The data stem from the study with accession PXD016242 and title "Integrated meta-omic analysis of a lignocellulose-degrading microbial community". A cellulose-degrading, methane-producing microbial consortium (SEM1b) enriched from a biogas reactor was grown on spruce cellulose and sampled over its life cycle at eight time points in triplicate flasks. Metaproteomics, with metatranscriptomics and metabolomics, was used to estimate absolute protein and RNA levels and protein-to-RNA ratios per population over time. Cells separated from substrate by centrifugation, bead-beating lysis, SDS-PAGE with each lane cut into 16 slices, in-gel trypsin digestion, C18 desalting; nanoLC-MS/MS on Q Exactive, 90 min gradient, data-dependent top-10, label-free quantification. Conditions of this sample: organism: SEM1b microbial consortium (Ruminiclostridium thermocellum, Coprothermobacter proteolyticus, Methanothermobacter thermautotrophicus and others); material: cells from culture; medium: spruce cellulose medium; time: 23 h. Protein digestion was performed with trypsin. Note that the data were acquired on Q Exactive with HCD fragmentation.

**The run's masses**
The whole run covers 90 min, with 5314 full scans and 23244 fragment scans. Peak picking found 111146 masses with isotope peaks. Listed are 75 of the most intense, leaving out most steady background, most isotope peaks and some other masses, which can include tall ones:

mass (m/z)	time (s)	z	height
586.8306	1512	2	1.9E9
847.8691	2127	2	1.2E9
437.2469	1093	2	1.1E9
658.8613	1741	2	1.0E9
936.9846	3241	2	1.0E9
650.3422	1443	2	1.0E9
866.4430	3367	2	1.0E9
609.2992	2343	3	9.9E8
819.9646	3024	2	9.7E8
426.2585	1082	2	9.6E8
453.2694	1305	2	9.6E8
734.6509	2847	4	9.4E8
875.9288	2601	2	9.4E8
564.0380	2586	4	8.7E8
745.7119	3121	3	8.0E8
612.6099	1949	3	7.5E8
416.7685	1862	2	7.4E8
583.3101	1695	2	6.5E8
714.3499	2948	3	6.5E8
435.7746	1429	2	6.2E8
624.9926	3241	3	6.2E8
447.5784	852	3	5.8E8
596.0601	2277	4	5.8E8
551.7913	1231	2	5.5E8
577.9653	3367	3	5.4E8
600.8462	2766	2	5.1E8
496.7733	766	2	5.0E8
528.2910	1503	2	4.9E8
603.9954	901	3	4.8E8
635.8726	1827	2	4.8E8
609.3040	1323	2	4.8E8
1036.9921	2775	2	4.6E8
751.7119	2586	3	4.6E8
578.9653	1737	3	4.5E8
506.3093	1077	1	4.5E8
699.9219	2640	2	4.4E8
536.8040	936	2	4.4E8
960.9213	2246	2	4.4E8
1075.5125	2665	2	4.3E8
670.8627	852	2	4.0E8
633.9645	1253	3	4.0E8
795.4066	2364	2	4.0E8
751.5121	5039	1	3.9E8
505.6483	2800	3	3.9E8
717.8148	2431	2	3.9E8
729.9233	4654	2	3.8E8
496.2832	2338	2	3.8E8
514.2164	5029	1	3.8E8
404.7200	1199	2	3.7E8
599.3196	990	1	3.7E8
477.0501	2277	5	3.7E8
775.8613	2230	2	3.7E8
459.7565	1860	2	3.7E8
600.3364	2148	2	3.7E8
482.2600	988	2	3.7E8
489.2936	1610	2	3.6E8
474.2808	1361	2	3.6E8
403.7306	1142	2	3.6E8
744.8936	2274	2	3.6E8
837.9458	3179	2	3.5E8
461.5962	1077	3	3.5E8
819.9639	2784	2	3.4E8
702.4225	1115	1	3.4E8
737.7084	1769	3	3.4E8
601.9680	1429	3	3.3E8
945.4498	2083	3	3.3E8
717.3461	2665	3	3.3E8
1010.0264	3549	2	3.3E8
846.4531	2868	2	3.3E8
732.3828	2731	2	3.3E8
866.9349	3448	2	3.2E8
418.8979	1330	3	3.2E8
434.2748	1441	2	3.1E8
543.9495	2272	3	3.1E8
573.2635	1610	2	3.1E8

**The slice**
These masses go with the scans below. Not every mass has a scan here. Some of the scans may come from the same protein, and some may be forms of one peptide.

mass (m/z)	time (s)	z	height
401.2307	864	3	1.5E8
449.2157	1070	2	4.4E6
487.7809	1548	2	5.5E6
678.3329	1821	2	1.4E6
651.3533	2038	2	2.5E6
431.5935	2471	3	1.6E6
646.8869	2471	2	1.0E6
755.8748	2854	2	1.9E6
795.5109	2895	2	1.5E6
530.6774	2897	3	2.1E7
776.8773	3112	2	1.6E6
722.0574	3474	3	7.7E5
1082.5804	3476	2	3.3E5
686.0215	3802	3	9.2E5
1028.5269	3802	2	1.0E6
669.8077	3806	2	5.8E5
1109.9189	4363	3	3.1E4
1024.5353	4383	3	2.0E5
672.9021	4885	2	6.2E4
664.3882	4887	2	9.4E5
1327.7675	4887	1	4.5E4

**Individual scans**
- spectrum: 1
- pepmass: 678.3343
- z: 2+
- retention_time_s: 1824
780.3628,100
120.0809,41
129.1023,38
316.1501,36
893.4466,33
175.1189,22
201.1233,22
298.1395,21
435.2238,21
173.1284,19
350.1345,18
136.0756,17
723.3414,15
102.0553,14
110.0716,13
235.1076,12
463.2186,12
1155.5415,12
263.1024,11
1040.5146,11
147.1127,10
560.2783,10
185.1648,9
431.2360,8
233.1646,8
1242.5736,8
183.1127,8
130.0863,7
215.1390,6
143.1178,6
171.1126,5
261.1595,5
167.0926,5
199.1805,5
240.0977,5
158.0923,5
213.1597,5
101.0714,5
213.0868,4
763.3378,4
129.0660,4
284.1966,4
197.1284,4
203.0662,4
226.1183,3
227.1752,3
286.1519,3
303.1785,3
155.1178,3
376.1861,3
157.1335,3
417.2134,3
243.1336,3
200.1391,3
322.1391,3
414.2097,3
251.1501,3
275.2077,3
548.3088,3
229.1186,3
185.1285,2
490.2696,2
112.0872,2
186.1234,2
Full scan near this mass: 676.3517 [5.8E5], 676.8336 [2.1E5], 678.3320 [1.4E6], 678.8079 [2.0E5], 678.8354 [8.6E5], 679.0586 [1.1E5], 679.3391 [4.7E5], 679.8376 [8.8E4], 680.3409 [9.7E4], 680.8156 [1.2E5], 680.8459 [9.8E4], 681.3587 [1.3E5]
Proposed peptide: LSDFIGYEQQR
Chance of being right: 0.99
Other candidates: none found
Source protein: AAA+ ATPase domain-containing protein (Cthe_0284, A3DC44, Acetivibrio thermocellus)
Peak annotations:
y6: 780.3628
imm F: 120.0809
b3: 316.1501
y7: 893.4466
y1: 175.1189
b2: 201.1233
b3-H2O: 298.1395
a4: 435.2238
a2: 173.1284
internal-SDF: 350.1345
imm Y: 136.0756
y5: 723.3414
imm E: 102.0553
internal-DF-CO: 235.1076
b4: 463.2186
y9: 1155.5415
internal-DF: 263.1024
y8: 1040.5146
y4: 560.2783
y3: 431.2360
internal-FI-CO: 233.1646
y10: 1242.5736
b2-H2O: 183.1127
internal-IG-CO: 143.1178
internal-IG: 171.1126
internal-FI: 261.1595
y1-NH3: 158.0923
imm Q: 101.0714
y6-NH3: 763.3378
internal-SD: 203.0662
y2-NH3: 286.1519
y2: 303.1785
internal-DFI: 376.1861
y3-NH3: 414.2097
imm R-NH3: 112.0872

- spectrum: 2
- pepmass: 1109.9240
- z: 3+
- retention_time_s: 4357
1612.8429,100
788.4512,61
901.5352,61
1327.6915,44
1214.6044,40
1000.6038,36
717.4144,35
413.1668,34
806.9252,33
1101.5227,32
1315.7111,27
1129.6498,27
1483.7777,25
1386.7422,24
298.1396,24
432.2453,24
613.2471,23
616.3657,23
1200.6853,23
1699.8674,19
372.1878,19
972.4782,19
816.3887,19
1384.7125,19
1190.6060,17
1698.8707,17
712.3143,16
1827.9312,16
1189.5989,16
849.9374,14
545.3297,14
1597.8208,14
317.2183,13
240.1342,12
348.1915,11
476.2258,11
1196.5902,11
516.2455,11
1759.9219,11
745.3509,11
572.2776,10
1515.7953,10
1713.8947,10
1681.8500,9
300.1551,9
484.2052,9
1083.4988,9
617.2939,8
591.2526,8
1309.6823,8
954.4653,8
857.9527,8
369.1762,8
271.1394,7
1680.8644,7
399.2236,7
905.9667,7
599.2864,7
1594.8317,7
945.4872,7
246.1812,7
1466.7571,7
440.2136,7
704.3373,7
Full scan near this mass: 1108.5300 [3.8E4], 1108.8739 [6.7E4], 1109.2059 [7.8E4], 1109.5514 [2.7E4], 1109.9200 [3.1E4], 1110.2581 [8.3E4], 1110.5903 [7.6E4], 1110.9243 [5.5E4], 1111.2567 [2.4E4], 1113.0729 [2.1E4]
Proposed peptide: QKEFTQAGVEIIGVNTPEADAEVIATAIDAVK
Chance of being right: 0.99
Other candidates: none found
Source protein: ATP phosphoribosyltransferase regulatory subunit (hisZ, A3DJE9, Acetivibrio thermocellus)
Peak annotations:
y16: 1612.8429
y8: 788.4512
y9: 901.5352
b12-NH3: 1327.6915
b11-NH3: 1214.6044
y10: 1000.6038
y7: 717.4144
internal-PEAD: 413.1668
y16²⁺: 806.9252
b10-NH3: 1101.5227
y13: 1315.7111
y11: 1129.6498
b14-NH3: 1483.7777
y14: 1386.7422
internal-PEA: 298.1396
y4: 432.2453
internal-PEADAE: 613.2471
y6: 616.3657
y12: 1200.6853
b16-NH3 iso1: 1699.8674
internal-GVNT: 372.1878
b9-NH3: 972.4782
b7-NH3: 816.3887
b13-NH3: 1384.7125
b16-NH3: 1698.8707
y18: 1827.9312
b16-NH3²⁺: 849.9374
y5: 545.3297
b15-NH3: 1597.8208
y3: 317.2183
b2-NH3: 240.1342
b4-NH3: 516.2455
b6-NH3: 745.3509
y15: 1515.7953
y17: 1713.8947
internal-AEV: 300.1551
internal-PEADA: 484.2052
b5-NH3: 617.2939
b3-NH3: 369.1762
internal-GVN: 271.1394
internal-GVEI: 399.2236
y16-H2O: 1594.8317
y2: 246.1812

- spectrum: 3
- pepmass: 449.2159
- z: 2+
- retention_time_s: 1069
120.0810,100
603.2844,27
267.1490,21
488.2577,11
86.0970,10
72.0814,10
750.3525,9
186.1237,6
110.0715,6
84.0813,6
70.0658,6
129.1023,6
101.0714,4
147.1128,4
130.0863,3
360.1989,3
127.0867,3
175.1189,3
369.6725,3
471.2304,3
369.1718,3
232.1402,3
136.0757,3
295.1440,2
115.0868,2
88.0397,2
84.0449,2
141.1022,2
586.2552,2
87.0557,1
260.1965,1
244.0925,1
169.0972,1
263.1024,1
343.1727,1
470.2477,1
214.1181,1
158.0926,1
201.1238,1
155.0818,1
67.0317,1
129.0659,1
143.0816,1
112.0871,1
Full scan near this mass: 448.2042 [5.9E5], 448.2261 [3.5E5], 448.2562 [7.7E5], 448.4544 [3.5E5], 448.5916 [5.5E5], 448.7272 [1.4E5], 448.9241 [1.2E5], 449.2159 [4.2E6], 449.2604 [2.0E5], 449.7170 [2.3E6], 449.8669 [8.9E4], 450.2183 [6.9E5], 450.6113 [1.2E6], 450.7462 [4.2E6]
Proposed peptide: FFDQQGR
Chance of being right: 0.99
Other candidates: none found
Source protein: ATP phosphoribosyltransferase regulatory subunit (hisZ, A3DJE9, Acetivibrio thermocellus)
Peak annotations:
imm F: 120.0810
y5: 603.2844
a2: 267.1490
y4: 488.2577
y6: 750.3525
imm Q: 101.0714
y3: 360.1989
y1: 175.1189
y4-NH3: 471.2304
y2: 232.1402
b2: 295.1440
imm D: 88.0397
imm Q-NH3: 84.0449
y5-NH3: 586.2552
internal-DQ: 244.0925
internal-FD: 263.1024
y3-NH3: 343.1727
y4-H2O: 470.2477
y1-NH3: 158.0926
imm R-NH3: 112.0871

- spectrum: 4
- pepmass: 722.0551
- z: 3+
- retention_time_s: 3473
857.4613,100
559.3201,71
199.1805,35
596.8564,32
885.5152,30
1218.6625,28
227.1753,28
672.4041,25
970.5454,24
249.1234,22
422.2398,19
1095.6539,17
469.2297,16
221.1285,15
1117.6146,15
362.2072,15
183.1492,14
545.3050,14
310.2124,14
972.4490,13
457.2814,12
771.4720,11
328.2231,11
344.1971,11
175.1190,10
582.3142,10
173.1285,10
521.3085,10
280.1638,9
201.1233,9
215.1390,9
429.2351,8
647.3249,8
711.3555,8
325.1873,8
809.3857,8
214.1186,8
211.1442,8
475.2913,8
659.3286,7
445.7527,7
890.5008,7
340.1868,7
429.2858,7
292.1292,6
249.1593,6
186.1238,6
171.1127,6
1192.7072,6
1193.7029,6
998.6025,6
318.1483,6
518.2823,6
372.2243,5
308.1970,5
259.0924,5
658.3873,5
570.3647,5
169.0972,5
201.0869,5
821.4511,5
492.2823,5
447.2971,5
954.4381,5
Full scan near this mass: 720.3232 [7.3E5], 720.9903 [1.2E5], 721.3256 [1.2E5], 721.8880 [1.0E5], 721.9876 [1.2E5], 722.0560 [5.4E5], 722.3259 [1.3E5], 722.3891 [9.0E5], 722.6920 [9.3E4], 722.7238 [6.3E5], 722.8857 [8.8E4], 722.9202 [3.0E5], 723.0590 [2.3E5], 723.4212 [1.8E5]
Proposed peptide: SLYQM[+15.9949]GIYPPINVLPSLSR
Chance of being right: 0.99
Other candidates: none found
Source protein: V-type ATP synthase beta chain (atpB, F4LVD6, Tepidanaerobacter acetatoxydans)
Peak annotations:
y5: 559.3201
y11²⁺: 596.8564
y8: 885.5152
y6: 672.4041
internal-PPIN: 422.2398
y10: 1095.6539
internal-VLP: 310.2124
b8: 972.4490
y7: 771.4720
y1: 175.1190
a2: 173.1285
internal-PPINV: 521.3085
y5²⁺: 280.1638
b2: 201.1233
internal-PIN: 325.1873
b7: 809.3857
y11: 1192.7072
y11 iso1: 1193.7029
y9: 998.6025
internal-M[+15.9949]GI: 318.1483
internal-PPI: 308.1970
b8-H2O: 954.4381

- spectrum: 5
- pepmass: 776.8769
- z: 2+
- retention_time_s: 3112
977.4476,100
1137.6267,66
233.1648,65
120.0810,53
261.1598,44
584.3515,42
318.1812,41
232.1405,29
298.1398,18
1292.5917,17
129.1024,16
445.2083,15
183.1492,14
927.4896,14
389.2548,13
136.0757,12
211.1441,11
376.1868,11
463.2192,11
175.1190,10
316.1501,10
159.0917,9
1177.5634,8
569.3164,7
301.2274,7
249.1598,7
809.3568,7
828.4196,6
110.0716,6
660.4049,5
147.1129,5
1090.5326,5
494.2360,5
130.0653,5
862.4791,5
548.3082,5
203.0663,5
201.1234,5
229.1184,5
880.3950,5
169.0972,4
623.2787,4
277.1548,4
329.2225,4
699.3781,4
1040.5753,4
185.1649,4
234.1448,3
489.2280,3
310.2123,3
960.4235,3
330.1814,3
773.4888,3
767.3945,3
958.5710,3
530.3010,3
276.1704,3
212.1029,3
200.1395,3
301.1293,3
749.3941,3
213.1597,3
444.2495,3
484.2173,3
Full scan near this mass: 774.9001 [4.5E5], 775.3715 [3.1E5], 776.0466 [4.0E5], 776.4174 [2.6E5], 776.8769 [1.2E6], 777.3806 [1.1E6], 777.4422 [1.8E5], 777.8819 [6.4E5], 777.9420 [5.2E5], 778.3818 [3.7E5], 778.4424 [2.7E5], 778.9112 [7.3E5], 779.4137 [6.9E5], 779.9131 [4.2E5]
Proposed peptide: FIDSLPAWEFDGR
Chance of being right: 0.99
Other candidates: none found
Source protein: AAA+ ATPase domain-containing protein (Cthe_0284, A3DC44, Acetivibrio thermocellus)
Peak annotations:
y8: 977.4476
a2: 233.1648
imm F: 120.0810
b2: 261.1598
y2: 232.1405
internal-IDS-H2O: 298.1398
y11: 1292.5917
b4-H2O: 445.2083
internal-LP-CO: 183.1492
internal-LP: 211.1441
b3: 376.1868
b4: 463.2192
y1: 175.1190
internal-IDS: 316.1501
imm W: 159.0917
y10: 1177.5634
y6: 809.3568
y9: 1090.5326
y4: 494.2360
internal-DS: 203.0663
internal-SL: 201.1234
internal-ID: 229.1184
y7: 880.3950
internal-PA: 169.0972
y5: 623.2787
y8²⁺: 489.2280
y8-NH3: 960.4235
internal-PAWE: 484.2173
Probable second peptide in the scan: LFGVPIVEDPQLAR, 2+, precursor 777.44. Ions: b3 318.1812, y5 584.3515, y6 699.3781, y7 828.4196, y8 927.4896, y9 1040.5753, y10 1137.6267

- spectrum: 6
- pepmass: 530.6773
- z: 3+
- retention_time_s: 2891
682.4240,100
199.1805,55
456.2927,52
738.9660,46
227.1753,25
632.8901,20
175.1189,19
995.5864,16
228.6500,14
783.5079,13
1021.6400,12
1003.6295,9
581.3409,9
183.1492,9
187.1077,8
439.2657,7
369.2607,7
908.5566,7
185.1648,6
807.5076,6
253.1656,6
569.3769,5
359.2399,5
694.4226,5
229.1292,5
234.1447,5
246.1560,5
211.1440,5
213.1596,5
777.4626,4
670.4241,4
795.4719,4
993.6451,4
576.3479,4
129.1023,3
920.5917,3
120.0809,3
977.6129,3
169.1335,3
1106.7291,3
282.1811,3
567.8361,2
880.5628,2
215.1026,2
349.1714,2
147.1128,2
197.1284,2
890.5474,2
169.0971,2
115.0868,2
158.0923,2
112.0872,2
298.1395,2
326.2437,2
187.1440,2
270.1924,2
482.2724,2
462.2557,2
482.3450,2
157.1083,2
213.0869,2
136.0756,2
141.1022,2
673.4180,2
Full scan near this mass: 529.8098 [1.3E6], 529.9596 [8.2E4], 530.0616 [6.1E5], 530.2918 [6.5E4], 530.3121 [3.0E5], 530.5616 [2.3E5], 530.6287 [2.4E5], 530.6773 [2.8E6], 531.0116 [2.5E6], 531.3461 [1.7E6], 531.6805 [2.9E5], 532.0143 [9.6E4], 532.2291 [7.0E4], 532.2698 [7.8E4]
Proposed peptide: ILVLRPDLTIPIAR
Chance of being right: 0.99
Other candidates: none found
Source protein: ATP phosphoribosyltransferase regulatory subunit (hisZ, A3DJE9, Acetivibrio thermocellus)
Peak annotations:
y12²⁺: 682.4240
a2: 199.1805
y4: 456.2927
y13²⁺: 738.9660
b2: 227.1753
y11²⁺: 632.8901
y1: 175.1189
y9: 995.5864
y4²⁺: 228.6500
y7: 783.5079
b9: 1021.6400
b9-H2O: 1003.6295
internal-IP-CO: 183.1492
y4-NH3: 439.2657
internal-VLR: 369.2607
internal-LV-CO: 185.1648
b7: 807.5076
y5: 569.3769
y3: 359.2399
y2-NH3: 229.1292
y2: 246.1560
internal-IP: 211.1440
internal-LV: 213.1596
y6: 670.4241
a9: 993.6451
y10²⁺: 576.3479
b8: 920.5917
internal-PIA: 282.1811
y10-NH3²⁺: 567.8361
y1-NH3: 158.0923
imm R-NH3: 112.0872
b3: 326.2437
internal-LR: 270.1924
internal-LRPD: 482.2724
internal-LVLR: 482.3450
y1-H2O: 157.1083
internal-PD: 213.0869
y12-H2O²⁺: 673.4180

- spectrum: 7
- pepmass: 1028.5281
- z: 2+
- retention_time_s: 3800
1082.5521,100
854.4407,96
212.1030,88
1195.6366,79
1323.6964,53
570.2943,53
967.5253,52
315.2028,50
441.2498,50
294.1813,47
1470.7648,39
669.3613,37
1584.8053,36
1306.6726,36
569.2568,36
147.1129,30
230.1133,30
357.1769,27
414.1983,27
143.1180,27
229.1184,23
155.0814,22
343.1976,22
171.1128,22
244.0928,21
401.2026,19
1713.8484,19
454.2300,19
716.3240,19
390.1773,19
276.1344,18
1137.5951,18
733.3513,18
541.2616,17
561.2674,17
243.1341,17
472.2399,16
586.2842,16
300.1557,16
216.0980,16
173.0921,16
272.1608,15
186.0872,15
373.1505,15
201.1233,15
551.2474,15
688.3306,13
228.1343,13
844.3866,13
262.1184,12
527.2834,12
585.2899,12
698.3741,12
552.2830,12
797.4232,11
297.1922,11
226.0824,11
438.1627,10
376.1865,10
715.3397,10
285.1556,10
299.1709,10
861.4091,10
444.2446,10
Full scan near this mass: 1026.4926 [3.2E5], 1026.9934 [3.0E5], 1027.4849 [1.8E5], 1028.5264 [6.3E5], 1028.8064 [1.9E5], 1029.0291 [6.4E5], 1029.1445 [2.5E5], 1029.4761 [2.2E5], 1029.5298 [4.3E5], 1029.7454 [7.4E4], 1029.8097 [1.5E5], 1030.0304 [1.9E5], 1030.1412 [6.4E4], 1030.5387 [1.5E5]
Proposed peptide: ATGLENFQIDIGQVEFFK
Chance of being right: 0.99
Other candidates: none found
Source protein: ATP phosphoribosyltransferase regulatory subunit (hisZ, A3DJE9, Acetivibrio thermocellus)
Peak annotations:
y9: 1082.5521
y7: 854.4407
b3-H2O: 212.1030
y10: 1195.6366
y11: 1323.6964
y4: 570.2943
y8: 967.5253
a4: 315.2028
y3: 441.2498
y2: 294.1813
y12: 1470.7648
y5: 669.3613
y13: 1584.8053
y11-NH3: 1306.6726
b6-NH3: 569.2568
y1: 147.1129
b3: 230.1133
internal-LEN: 357.1769
internal-GLEN: 414.1983
internal-GL-CO: 143.1180
internal-ID: 229.1184
b2-H2O: 155.0814
b4: 343.1976
internal-GL: 171.1128
internal-EN: 244.0928
internal-TGLE: 401.2026
y14: 1713.8484
b5-H2O: 454.2300
b7-NH3: 716.3240
internal-NFQ: 390.1773
internal-FQ: 276.1344
b7: 733.3513
internal-LE: 243.1341
b5: 472.2399
b6: 586.2842
internal-GLE: 300.1557
internal-EN-CO: 216.0980
b2: 173.0921
internal-TGL: 272.1608
internal-GQ: 186.0872
internal-ID-CO: 201.1233
internal-QV: 228.1343
b8-NH3: 844.3866
internal-NF: 262.1184
y4-H2O: 552.2830
y6: 797.4232
internal-EN-H2O: 226.0824
internal-VEF: 376.1865
b7-H2O: 715.3397
internal-GQV: 285.1556
internal-IGQ: 299.1709
b8: 861.4091
a5: 444.2446

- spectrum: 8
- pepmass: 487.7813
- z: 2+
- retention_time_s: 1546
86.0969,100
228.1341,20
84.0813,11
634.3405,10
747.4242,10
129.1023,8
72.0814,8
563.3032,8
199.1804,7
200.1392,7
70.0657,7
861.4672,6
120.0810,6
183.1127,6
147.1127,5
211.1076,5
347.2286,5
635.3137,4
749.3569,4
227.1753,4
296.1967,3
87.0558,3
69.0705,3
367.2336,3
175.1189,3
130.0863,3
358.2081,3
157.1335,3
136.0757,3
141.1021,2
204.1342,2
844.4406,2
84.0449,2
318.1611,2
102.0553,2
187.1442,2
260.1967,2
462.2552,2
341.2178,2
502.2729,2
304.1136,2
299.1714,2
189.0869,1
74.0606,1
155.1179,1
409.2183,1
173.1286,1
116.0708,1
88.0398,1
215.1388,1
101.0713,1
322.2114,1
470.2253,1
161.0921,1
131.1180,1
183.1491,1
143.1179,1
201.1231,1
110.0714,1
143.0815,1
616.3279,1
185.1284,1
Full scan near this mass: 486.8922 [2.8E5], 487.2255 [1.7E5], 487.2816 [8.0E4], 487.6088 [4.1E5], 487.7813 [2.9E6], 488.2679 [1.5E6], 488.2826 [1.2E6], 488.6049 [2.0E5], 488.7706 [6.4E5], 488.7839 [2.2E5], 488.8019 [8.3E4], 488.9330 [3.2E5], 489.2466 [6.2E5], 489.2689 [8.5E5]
Proposed peptide: INLATDSLK
Chance of being right: 0.99
Other candidates: none found
Source protein: Flagellar motor switch phosphatase FliY (fliY, F4LTQ0, Tepidanaerobacter acetatoxydans)
Peak annotations:
imm L/I: 86.0969
b2: 228.1341
imm K-NH3: 84.0813
y6: 634.3405
y7: 747.4242
y1-H2O: 129.1023
y5: 563.3032
a2: 200.1392
y8: 861.4672
internal-SL-H2O: 183.1127
y1: 147.1127
b2-NH3: 211.1076
y3: 347.2286
imm N: 87.0558
y1-NH3: 130.0863
internal-LA-CO: 157.1335
y8-NH3: 844.4406
y2: 260.1967
y4: 462.2552
b3: 341.2178
internal-TDS: 304.1136
internal-NLA: 299.1714
imm T: 74.0606
internal-SL-CO: 173.1286
imm D: 88.0398
internal-SL: 201.1231
y6-H2O: 616.3279
internal-LA: 185.1284

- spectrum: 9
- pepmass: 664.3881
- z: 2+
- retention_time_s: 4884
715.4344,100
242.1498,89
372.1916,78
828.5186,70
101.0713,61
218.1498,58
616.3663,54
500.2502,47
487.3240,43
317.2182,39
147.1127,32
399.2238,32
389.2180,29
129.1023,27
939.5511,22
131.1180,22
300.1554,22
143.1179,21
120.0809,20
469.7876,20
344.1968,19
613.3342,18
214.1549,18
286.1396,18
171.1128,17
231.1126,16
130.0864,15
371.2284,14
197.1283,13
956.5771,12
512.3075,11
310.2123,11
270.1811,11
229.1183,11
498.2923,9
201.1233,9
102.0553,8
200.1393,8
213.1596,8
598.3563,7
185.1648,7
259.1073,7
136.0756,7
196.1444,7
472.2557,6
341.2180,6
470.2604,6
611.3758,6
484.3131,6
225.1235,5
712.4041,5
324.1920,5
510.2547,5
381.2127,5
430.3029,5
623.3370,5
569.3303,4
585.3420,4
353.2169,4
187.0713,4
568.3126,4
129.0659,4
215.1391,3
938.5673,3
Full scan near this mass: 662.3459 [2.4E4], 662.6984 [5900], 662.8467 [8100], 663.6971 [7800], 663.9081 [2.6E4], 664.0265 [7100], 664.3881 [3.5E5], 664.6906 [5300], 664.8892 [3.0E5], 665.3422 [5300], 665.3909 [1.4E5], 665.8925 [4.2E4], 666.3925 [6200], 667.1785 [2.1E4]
Proposed peptide: [-17.0265]-QFLQIVEGLVAK
Chance of being right: 0.99
Other candidates: none found
Source protein: AAA+ ATPase domain-containing protein (Cthe_0284, A3DC44, Acetivibrio thermocellus)
Peak annotations:
y7: 715.4344
internal-LQ: 242.1498
b3: 372.1916
y8: 828.5186
imm Q: 101.0713
y2: 218.1498
y6: 616.3663
b4: 500.2502
y5: 487.3240
y3: 317.2182
y1: 147.1127
internal-IVEG: 399.2238
internal-FLQ: 389.2180
y1-H2O: 129.1023
y9-NH3: 939.5511
internal-EGL: 300.1554
internal-GL-CO: 143.1179
imm F: 120.0809
y9-H2O²⁺: 469.7876
a3: 344.1968
b5: 613.3342
internal-LQ-CO: 214.1549
internal-VEG: 286.1396
internal-GL: 171.1128
a2: 231.1126
y1-NH3: 130.0864
y9: 956.5771
internal-GLV: 270.1811
internal-VE: 229.1183
y2-NH3: 201.1233
imm E: 102.0553
y2-H2O: 200.1393
internal-IV: 213.1596
y6-H2O: 598.3563
internal-IV-CO: 185.1648
b2: 259.1073
a4: 472.2557
internal-QIV: 341.2180
internal-QIVE: 470.2604
b6: 712.4041
y4: 430.3029
a5: 585.3420
internal-EG: 187.0713
y9-H2O: 938.5673

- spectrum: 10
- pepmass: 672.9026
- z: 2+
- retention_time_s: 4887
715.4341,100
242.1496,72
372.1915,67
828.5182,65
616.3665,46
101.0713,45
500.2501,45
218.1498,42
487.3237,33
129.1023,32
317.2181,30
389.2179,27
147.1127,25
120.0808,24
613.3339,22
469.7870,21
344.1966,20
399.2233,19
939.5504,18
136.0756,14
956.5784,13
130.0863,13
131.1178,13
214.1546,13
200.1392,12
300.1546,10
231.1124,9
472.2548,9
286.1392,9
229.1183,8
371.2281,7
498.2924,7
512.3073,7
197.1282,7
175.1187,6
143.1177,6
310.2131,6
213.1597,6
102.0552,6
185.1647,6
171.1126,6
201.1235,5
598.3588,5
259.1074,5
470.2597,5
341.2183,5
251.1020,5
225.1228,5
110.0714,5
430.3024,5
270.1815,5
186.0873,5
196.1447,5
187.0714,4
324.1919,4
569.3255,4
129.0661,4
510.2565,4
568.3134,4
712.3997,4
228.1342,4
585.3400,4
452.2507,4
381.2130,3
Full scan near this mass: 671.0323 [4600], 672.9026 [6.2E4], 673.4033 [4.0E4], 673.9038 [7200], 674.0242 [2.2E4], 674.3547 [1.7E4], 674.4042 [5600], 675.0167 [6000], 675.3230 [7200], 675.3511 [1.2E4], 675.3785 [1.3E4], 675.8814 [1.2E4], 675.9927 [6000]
Relative to scan 9, this peptide measures about 17.03 Da heavier. The peaks in common include that scan's y2, y3, y4, y5, y6, y7, y8 and y9. Moved by the same mass: that scan's b3 to 389.2179.
Proposed peptide: QFLQIVEGLVAK
Chance of being right: 0.98
Other candidates: none found
Source protein: AAA+ ATPase domain-containing protein (Cthe_0284, A3DC44, Acetivibrio thermocellus)
Peak annotations:
y7: 715.4341
internal-LQ: 242.1496
b3-NH3: 372.1915
y8: 828.5182
y6: 616.3665
a1: 101.0713
b4-NH3: 500.2501
y2: 218.1498
y5: 487.3237
y1-H2O: 129.1023
y3: 317.2181
b3: 389.2179
y1: 147.1127
imm F: 120.0808
b5-NH3: 613.3339
y9-H2O²⁺: 469.7870
internal-IVEG: 399.2233
y9-NH3: 939.5504
y9: 956.5784
y1-NH3: 130.0863
internal-LQ-CO: 214.1546
y2-H2O: 200.1392
internal-EGL: 300.1546
internal-VEG: 286.1392
internal-VE: 229.1183
internal-GL-CO: 143.1177
internal-IV: 213.1597
imm E: 102.0552
internal-IV-CO: 185.1647
internal-GL: 171.1126
y2-NH3: 201.1235
y6-H2O: 598.3588
b2-NH3: 259.1074
internal-QIVE: 470.2597
internal-QIV: 341.2183
y4: 430.3024
internal-GLV: 270.1815
internal-EG: 187.0714
b6-NH3: 712.3997

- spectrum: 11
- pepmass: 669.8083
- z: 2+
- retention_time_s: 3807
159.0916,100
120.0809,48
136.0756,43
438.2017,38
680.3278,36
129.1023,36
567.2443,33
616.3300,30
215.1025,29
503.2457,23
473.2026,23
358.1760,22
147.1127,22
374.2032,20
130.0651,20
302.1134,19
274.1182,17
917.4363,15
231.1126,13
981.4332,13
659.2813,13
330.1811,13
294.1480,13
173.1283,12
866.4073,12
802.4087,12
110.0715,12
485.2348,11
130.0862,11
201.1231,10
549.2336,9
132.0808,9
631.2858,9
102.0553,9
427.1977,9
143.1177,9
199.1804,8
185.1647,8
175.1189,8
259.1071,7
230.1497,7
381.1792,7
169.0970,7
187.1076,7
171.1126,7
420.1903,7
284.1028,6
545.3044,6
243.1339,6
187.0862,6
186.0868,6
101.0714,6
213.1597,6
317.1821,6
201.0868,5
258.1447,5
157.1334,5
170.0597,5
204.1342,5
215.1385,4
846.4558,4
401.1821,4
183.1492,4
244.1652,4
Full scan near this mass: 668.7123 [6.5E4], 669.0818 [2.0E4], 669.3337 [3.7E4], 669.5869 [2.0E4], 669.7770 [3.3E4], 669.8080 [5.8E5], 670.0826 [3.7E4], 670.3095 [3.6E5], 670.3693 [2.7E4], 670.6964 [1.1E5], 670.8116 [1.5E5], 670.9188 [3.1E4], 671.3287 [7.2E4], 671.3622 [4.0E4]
Proposed peptide: [-17.0265]-QFVDWLEGSM[+15.9949]K
Chance of being right: 0.99
Other candidates: none found
Source protein: AAA+ ATPase domain-containing protein (Cthe_0284, A3DC44, Acetivibrio thermocellus)
Peak annotations:
imm W: 159.0916
imm F: 120.0809
y4: 438.2017
y6: 680.3278
y1-H2O: 129.1023
y5: 567.2443
y6-CH4SO: 616.3300
internal-VD: 215.1025
y5-CH4SO: 503.2457
b4: 473.2026
b3: 358.1760
y1: 147.1127
y4-CH4SO: 374.2032
internal-DW: 302.1134
internal-DW-CO: 274.1182
y8-CH4SO: 917.4363
a2: 231.1126
y8: 981.4332
b5: 659.2813
a3: 330.1811
y2: 294.1480
y7: 866.4073
y7-CH4SO: 802.4087
y1-NH3: 130.0862
y5-H2O: 549.2336
a5: 631.2858
imm E: 102.0553
b2: 259.1071
y2-CH4SO: 230.1497
y3: 381.1792
internal-VD-CO: 187.1076
y4-H2O: 420.1903
internal-LE: 243.1339
imm Q: 101.0714
y3-CH4SO: 317.1821
internal-LE-CO: 215.1385
internal-VDW: 401.1821

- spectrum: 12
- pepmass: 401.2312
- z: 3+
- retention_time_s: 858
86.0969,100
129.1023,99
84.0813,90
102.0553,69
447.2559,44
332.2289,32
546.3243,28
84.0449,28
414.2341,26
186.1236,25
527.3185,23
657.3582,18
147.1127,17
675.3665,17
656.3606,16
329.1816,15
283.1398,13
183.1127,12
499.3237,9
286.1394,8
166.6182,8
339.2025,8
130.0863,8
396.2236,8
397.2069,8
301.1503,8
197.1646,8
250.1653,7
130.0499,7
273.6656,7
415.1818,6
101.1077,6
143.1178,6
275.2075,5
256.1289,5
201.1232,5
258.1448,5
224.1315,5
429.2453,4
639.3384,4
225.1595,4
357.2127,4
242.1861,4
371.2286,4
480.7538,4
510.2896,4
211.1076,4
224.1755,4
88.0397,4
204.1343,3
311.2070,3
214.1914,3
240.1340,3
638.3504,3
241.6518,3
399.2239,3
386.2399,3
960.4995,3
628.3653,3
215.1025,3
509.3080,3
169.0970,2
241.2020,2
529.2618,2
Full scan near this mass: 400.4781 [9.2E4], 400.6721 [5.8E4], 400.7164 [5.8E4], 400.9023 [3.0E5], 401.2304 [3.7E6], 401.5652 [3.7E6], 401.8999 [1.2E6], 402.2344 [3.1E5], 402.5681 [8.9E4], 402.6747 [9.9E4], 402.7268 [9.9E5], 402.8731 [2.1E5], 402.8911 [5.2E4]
Proposed peptide: unassigned

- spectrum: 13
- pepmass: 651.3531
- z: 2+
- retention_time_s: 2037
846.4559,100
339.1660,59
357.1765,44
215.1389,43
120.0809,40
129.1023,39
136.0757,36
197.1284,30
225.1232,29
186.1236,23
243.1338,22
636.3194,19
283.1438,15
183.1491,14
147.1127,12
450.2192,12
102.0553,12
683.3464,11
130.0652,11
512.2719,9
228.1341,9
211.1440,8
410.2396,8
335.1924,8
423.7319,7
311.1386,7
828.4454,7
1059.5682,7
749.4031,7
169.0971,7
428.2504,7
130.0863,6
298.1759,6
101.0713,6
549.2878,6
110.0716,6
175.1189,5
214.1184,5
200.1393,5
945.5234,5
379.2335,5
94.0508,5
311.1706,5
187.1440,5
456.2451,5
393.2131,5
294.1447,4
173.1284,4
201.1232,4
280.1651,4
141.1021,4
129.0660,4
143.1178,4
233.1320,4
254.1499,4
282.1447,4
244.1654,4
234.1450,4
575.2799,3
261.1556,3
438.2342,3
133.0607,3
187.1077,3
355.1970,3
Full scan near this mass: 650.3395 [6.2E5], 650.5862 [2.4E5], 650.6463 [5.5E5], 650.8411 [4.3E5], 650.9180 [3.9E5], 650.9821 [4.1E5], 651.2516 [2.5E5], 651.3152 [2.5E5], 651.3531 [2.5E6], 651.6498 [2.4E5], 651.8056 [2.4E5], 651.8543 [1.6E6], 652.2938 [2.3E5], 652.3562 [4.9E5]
Proposed peptide: ELNVPISVDTSK
Chance of being right: 0.99
Other candidates: none found
Source protein: Dihydropteroate synthase (Cthe_2581, A3DIK2, Acetivibrio thermocellus)
Peak annotations:
y8: 846.4559
b3-H2O: 339.1660
b3: 357.1765
a2: 215.1389
y1-H2O: 129.1023
internal-VP: 197.1284
b2-H2O: 225.1232
internal-NV-CO: 186.1236
b2: 243.1338
y6: 636.3194
internal-PI-CO: 183.1491
y1: 147.1127
y4: 450.2192
a1: 102.0553
internal-PISVD: 512.2719
internal-LN: 228.1341
internal-PI: 211.1440
y3: 335.1924
y8²⁺: 423.7319
y8-H2O: 828.4454
y10: 1059.5682
y7: 749.4031
internal-SV-H2O: 169.0971
a4: 428.2504
y1-NH3: 130.0863
internal-PIS: 298.1759
y5: 549.2878
internal-NV: 214.1184
internal-LN-CO: 200.1393
y9: 945.5234
internal-NVP: 311.1706
b4: 456.2451
internal-IS-CO: 173.1284
internal-IS: 201.1232
internal-PIS-H2O: 280.1651
y2: 234.1450
b4-H2O: 438.2342
internal-SV: 187.1077

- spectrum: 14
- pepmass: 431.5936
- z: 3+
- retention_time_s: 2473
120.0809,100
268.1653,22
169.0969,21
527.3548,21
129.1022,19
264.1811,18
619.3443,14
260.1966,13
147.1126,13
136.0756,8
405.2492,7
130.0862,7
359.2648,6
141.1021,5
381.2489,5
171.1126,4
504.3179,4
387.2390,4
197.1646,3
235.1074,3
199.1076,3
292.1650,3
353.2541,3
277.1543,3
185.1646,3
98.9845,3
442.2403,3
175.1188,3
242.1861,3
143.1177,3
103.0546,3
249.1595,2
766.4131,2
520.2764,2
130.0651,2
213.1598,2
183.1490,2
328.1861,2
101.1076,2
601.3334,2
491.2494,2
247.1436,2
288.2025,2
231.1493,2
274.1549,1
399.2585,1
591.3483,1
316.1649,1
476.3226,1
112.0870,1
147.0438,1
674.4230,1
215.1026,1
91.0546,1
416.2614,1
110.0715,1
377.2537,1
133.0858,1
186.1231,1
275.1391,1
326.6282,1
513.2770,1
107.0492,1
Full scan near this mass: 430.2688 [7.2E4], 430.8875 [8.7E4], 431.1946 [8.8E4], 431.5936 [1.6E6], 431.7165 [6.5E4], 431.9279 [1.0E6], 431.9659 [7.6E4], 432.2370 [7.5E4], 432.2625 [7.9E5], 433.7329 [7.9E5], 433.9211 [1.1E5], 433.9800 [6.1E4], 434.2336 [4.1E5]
Proposed peptide: KYLVDFPAVLK
Chance of being right: 0.99
Other candidates: none found
Source protein: AAA+ ATPase domain-containing protein (Cthe_0284, A3DC44, Acetivibrio thermocellus)
Peak annotations:
imm F: 120.0809
internal-PAV: 268.1653
internal-PA: 169.0969
y5: 527.3548
y1-H2O: 129.1022
y5²⁺: 264.1811
b5: 619.3443
y2: 260.1966
y1: 147.1126
imm Y: 136.0756
b3: 405.2492
y1-NH3: 130.0862
y3: 359.2648
internal-PA-CO: 141.1021
internal-PAVL: 381.2489
internal-AV: 171.1126
b4: 504.3179
b3-H2O: 387.2390
b2: 292.1650
internal-YL: 277.1543
internal-LV-CO: 185.1646
y2-H2O: 242.1861
internal-AV-CO: 143.1177
internal-YL-CO: 249.1595
b6: 766.4131
internal-LV: 213.1598
internal-LVD: 328.1861
a1: 101.1076
b5-H2O: 601.3334
internal-YLVD: 491.2494
b2-H2O: 274.1549
a5: 591.3483
internal-FPA: 316.1649
a4: 476.3226
y6: 674.4230
internal-VD: 215.1026
a3: 377.2537
b2-NH3: 275.1391

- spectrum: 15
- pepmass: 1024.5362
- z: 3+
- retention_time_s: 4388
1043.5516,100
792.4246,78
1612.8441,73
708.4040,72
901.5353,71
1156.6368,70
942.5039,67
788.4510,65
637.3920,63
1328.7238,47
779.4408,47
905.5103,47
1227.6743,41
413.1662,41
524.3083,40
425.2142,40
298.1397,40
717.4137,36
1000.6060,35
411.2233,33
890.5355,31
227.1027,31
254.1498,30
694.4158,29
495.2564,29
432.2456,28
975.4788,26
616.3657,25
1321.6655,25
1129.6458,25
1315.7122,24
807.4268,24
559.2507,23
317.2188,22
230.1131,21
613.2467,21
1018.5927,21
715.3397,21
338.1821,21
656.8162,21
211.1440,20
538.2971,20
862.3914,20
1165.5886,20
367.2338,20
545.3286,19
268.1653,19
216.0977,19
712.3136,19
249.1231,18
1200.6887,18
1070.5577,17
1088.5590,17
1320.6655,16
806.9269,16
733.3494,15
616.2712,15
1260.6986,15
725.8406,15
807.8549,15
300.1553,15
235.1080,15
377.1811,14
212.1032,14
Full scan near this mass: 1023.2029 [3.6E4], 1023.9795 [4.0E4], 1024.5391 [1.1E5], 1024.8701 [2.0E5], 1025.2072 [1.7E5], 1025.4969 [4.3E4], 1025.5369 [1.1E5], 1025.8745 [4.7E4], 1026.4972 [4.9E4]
Relative to scan 2, the neutral mass is about 256.16 Da lighter. Recurring here: that scan's y8, y9, y10, y11, y12, y13, y16 and y16²⁺.
Proposed peptide: EFTQAGVEIIGVNTPEADAEVIATAIDAVK
Chance of being right: 0.99
Other candidates: none found
Source protein: ATP phosphoribosyltransferase regulatory subunit (hisZ, A3DJE9, Acetivibrio thermocellus)
Peak annotations:
y16: 1612.8441
y9: 901.5353
y8: 788.4510
internal-PEAD: 413.1662
internal-PEA: 298.1397
y7: 717.4137
y10: 1000.6060
y4: 432.2456
b9: 975.4788
y6: 616.3657
y11: 1129.6458
y13: 1315.7122
y16²⁺ iso1: 807.4268
b5-H2O: 559.2507
y3: 317.2188
internal-PEADAE: 613.2467
b7-H2O: 715.3397
b8: 862.3914
y5: 545.3286
a2: 249.1231
y12: 1200.6887
b10-H2O: 1070.5577
b10: 1088.5590
y16²⁺: 806.9269
b7: 733.3494
b6-H2O: 616.2712
internal-AEV: 300.1553
internal-FTQ: 377.1811

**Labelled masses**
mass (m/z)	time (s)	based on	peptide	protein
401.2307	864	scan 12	unlabelled	-
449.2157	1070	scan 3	FFDQQGR	hisZ
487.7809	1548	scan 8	INLATDSLK	fliY
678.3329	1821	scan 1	LSDFIGYEQQR	AAA+ ATPase domain-containing protein (A3DC44)
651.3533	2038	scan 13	ELNVPISVDTSK	Dihydropteroate synthase (A3DIK2)
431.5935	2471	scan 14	KYLVDFPAVLK	AAA+ ATPase domain-containing protein (A3DC44)
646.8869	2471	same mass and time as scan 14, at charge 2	KYLVDFPAVLK	AAA+ ATPase domain-containing protein (A3DC44)
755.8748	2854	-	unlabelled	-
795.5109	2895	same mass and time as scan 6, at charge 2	ILVLRPDLTIPIAR	hisZ
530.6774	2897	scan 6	ILVLRPDLTIPIAR	hisZ
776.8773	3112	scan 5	FIDSLPAWEFDGR	AAA+ ATPase domain-containing protein (A3DC44)
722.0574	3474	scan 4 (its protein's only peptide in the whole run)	SLYQM[+15.9949]GIYPPINVLPSLSR	atpB (rests on one peptide)
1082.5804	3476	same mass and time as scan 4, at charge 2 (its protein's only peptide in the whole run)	SLYQM[+15.9949]GIYPPINVLPSLSR	atpB (rests on one peptide)
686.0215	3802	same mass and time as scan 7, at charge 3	ATGLENFQIDIGQVEFFK	hisZ
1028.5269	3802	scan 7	ATGLENFQIDIGQVEFFK	hisZ
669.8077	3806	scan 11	[-17.0265]-QFVDWLEGSM[+15.9949]K	AAA+ ATPase domain-containing protein (A3DC44)
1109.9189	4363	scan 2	QKEFTQAGVEIIGVNTPEADAEVIATAIDAVK	hisZ
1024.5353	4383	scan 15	EFTQAGVEIIGVNTPEADAEVIATAIDAVK	hisZ
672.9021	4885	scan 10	QFLQIVEGLVAK	AAA+ ATPase domain-containing protein (A3DC44)
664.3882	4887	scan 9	[-17.0265]-QFLQIVEGLVAK	AAA+ ATPase domain-containing protein (A3DC44)
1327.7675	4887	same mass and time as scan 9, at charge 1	[-17.0265]-QFLQIVEGLVAK	AAA+ ATPase domain-containing protein (A3DC44)

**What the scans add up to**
- Scans 1, 5, 9, 10, 11 and 14: 5 peptides of AAA+ ATPase domain-containing protein (Cthe_0284, A3DC44, Acetivibrio thermocellus). These scans cover residues 138-150, 221-231, 284-294, 397-408 and 439-449 of its 452 residues.
- Scans 2, 3, 6, 7 and 15: 5 peptides of ATP phosphoribosyltransferase regulatory subunit (hisZ, A3DJE9, Acetivibrio thermocellus). These scans cover residues 68-88 and 120-169 of its 418 residues.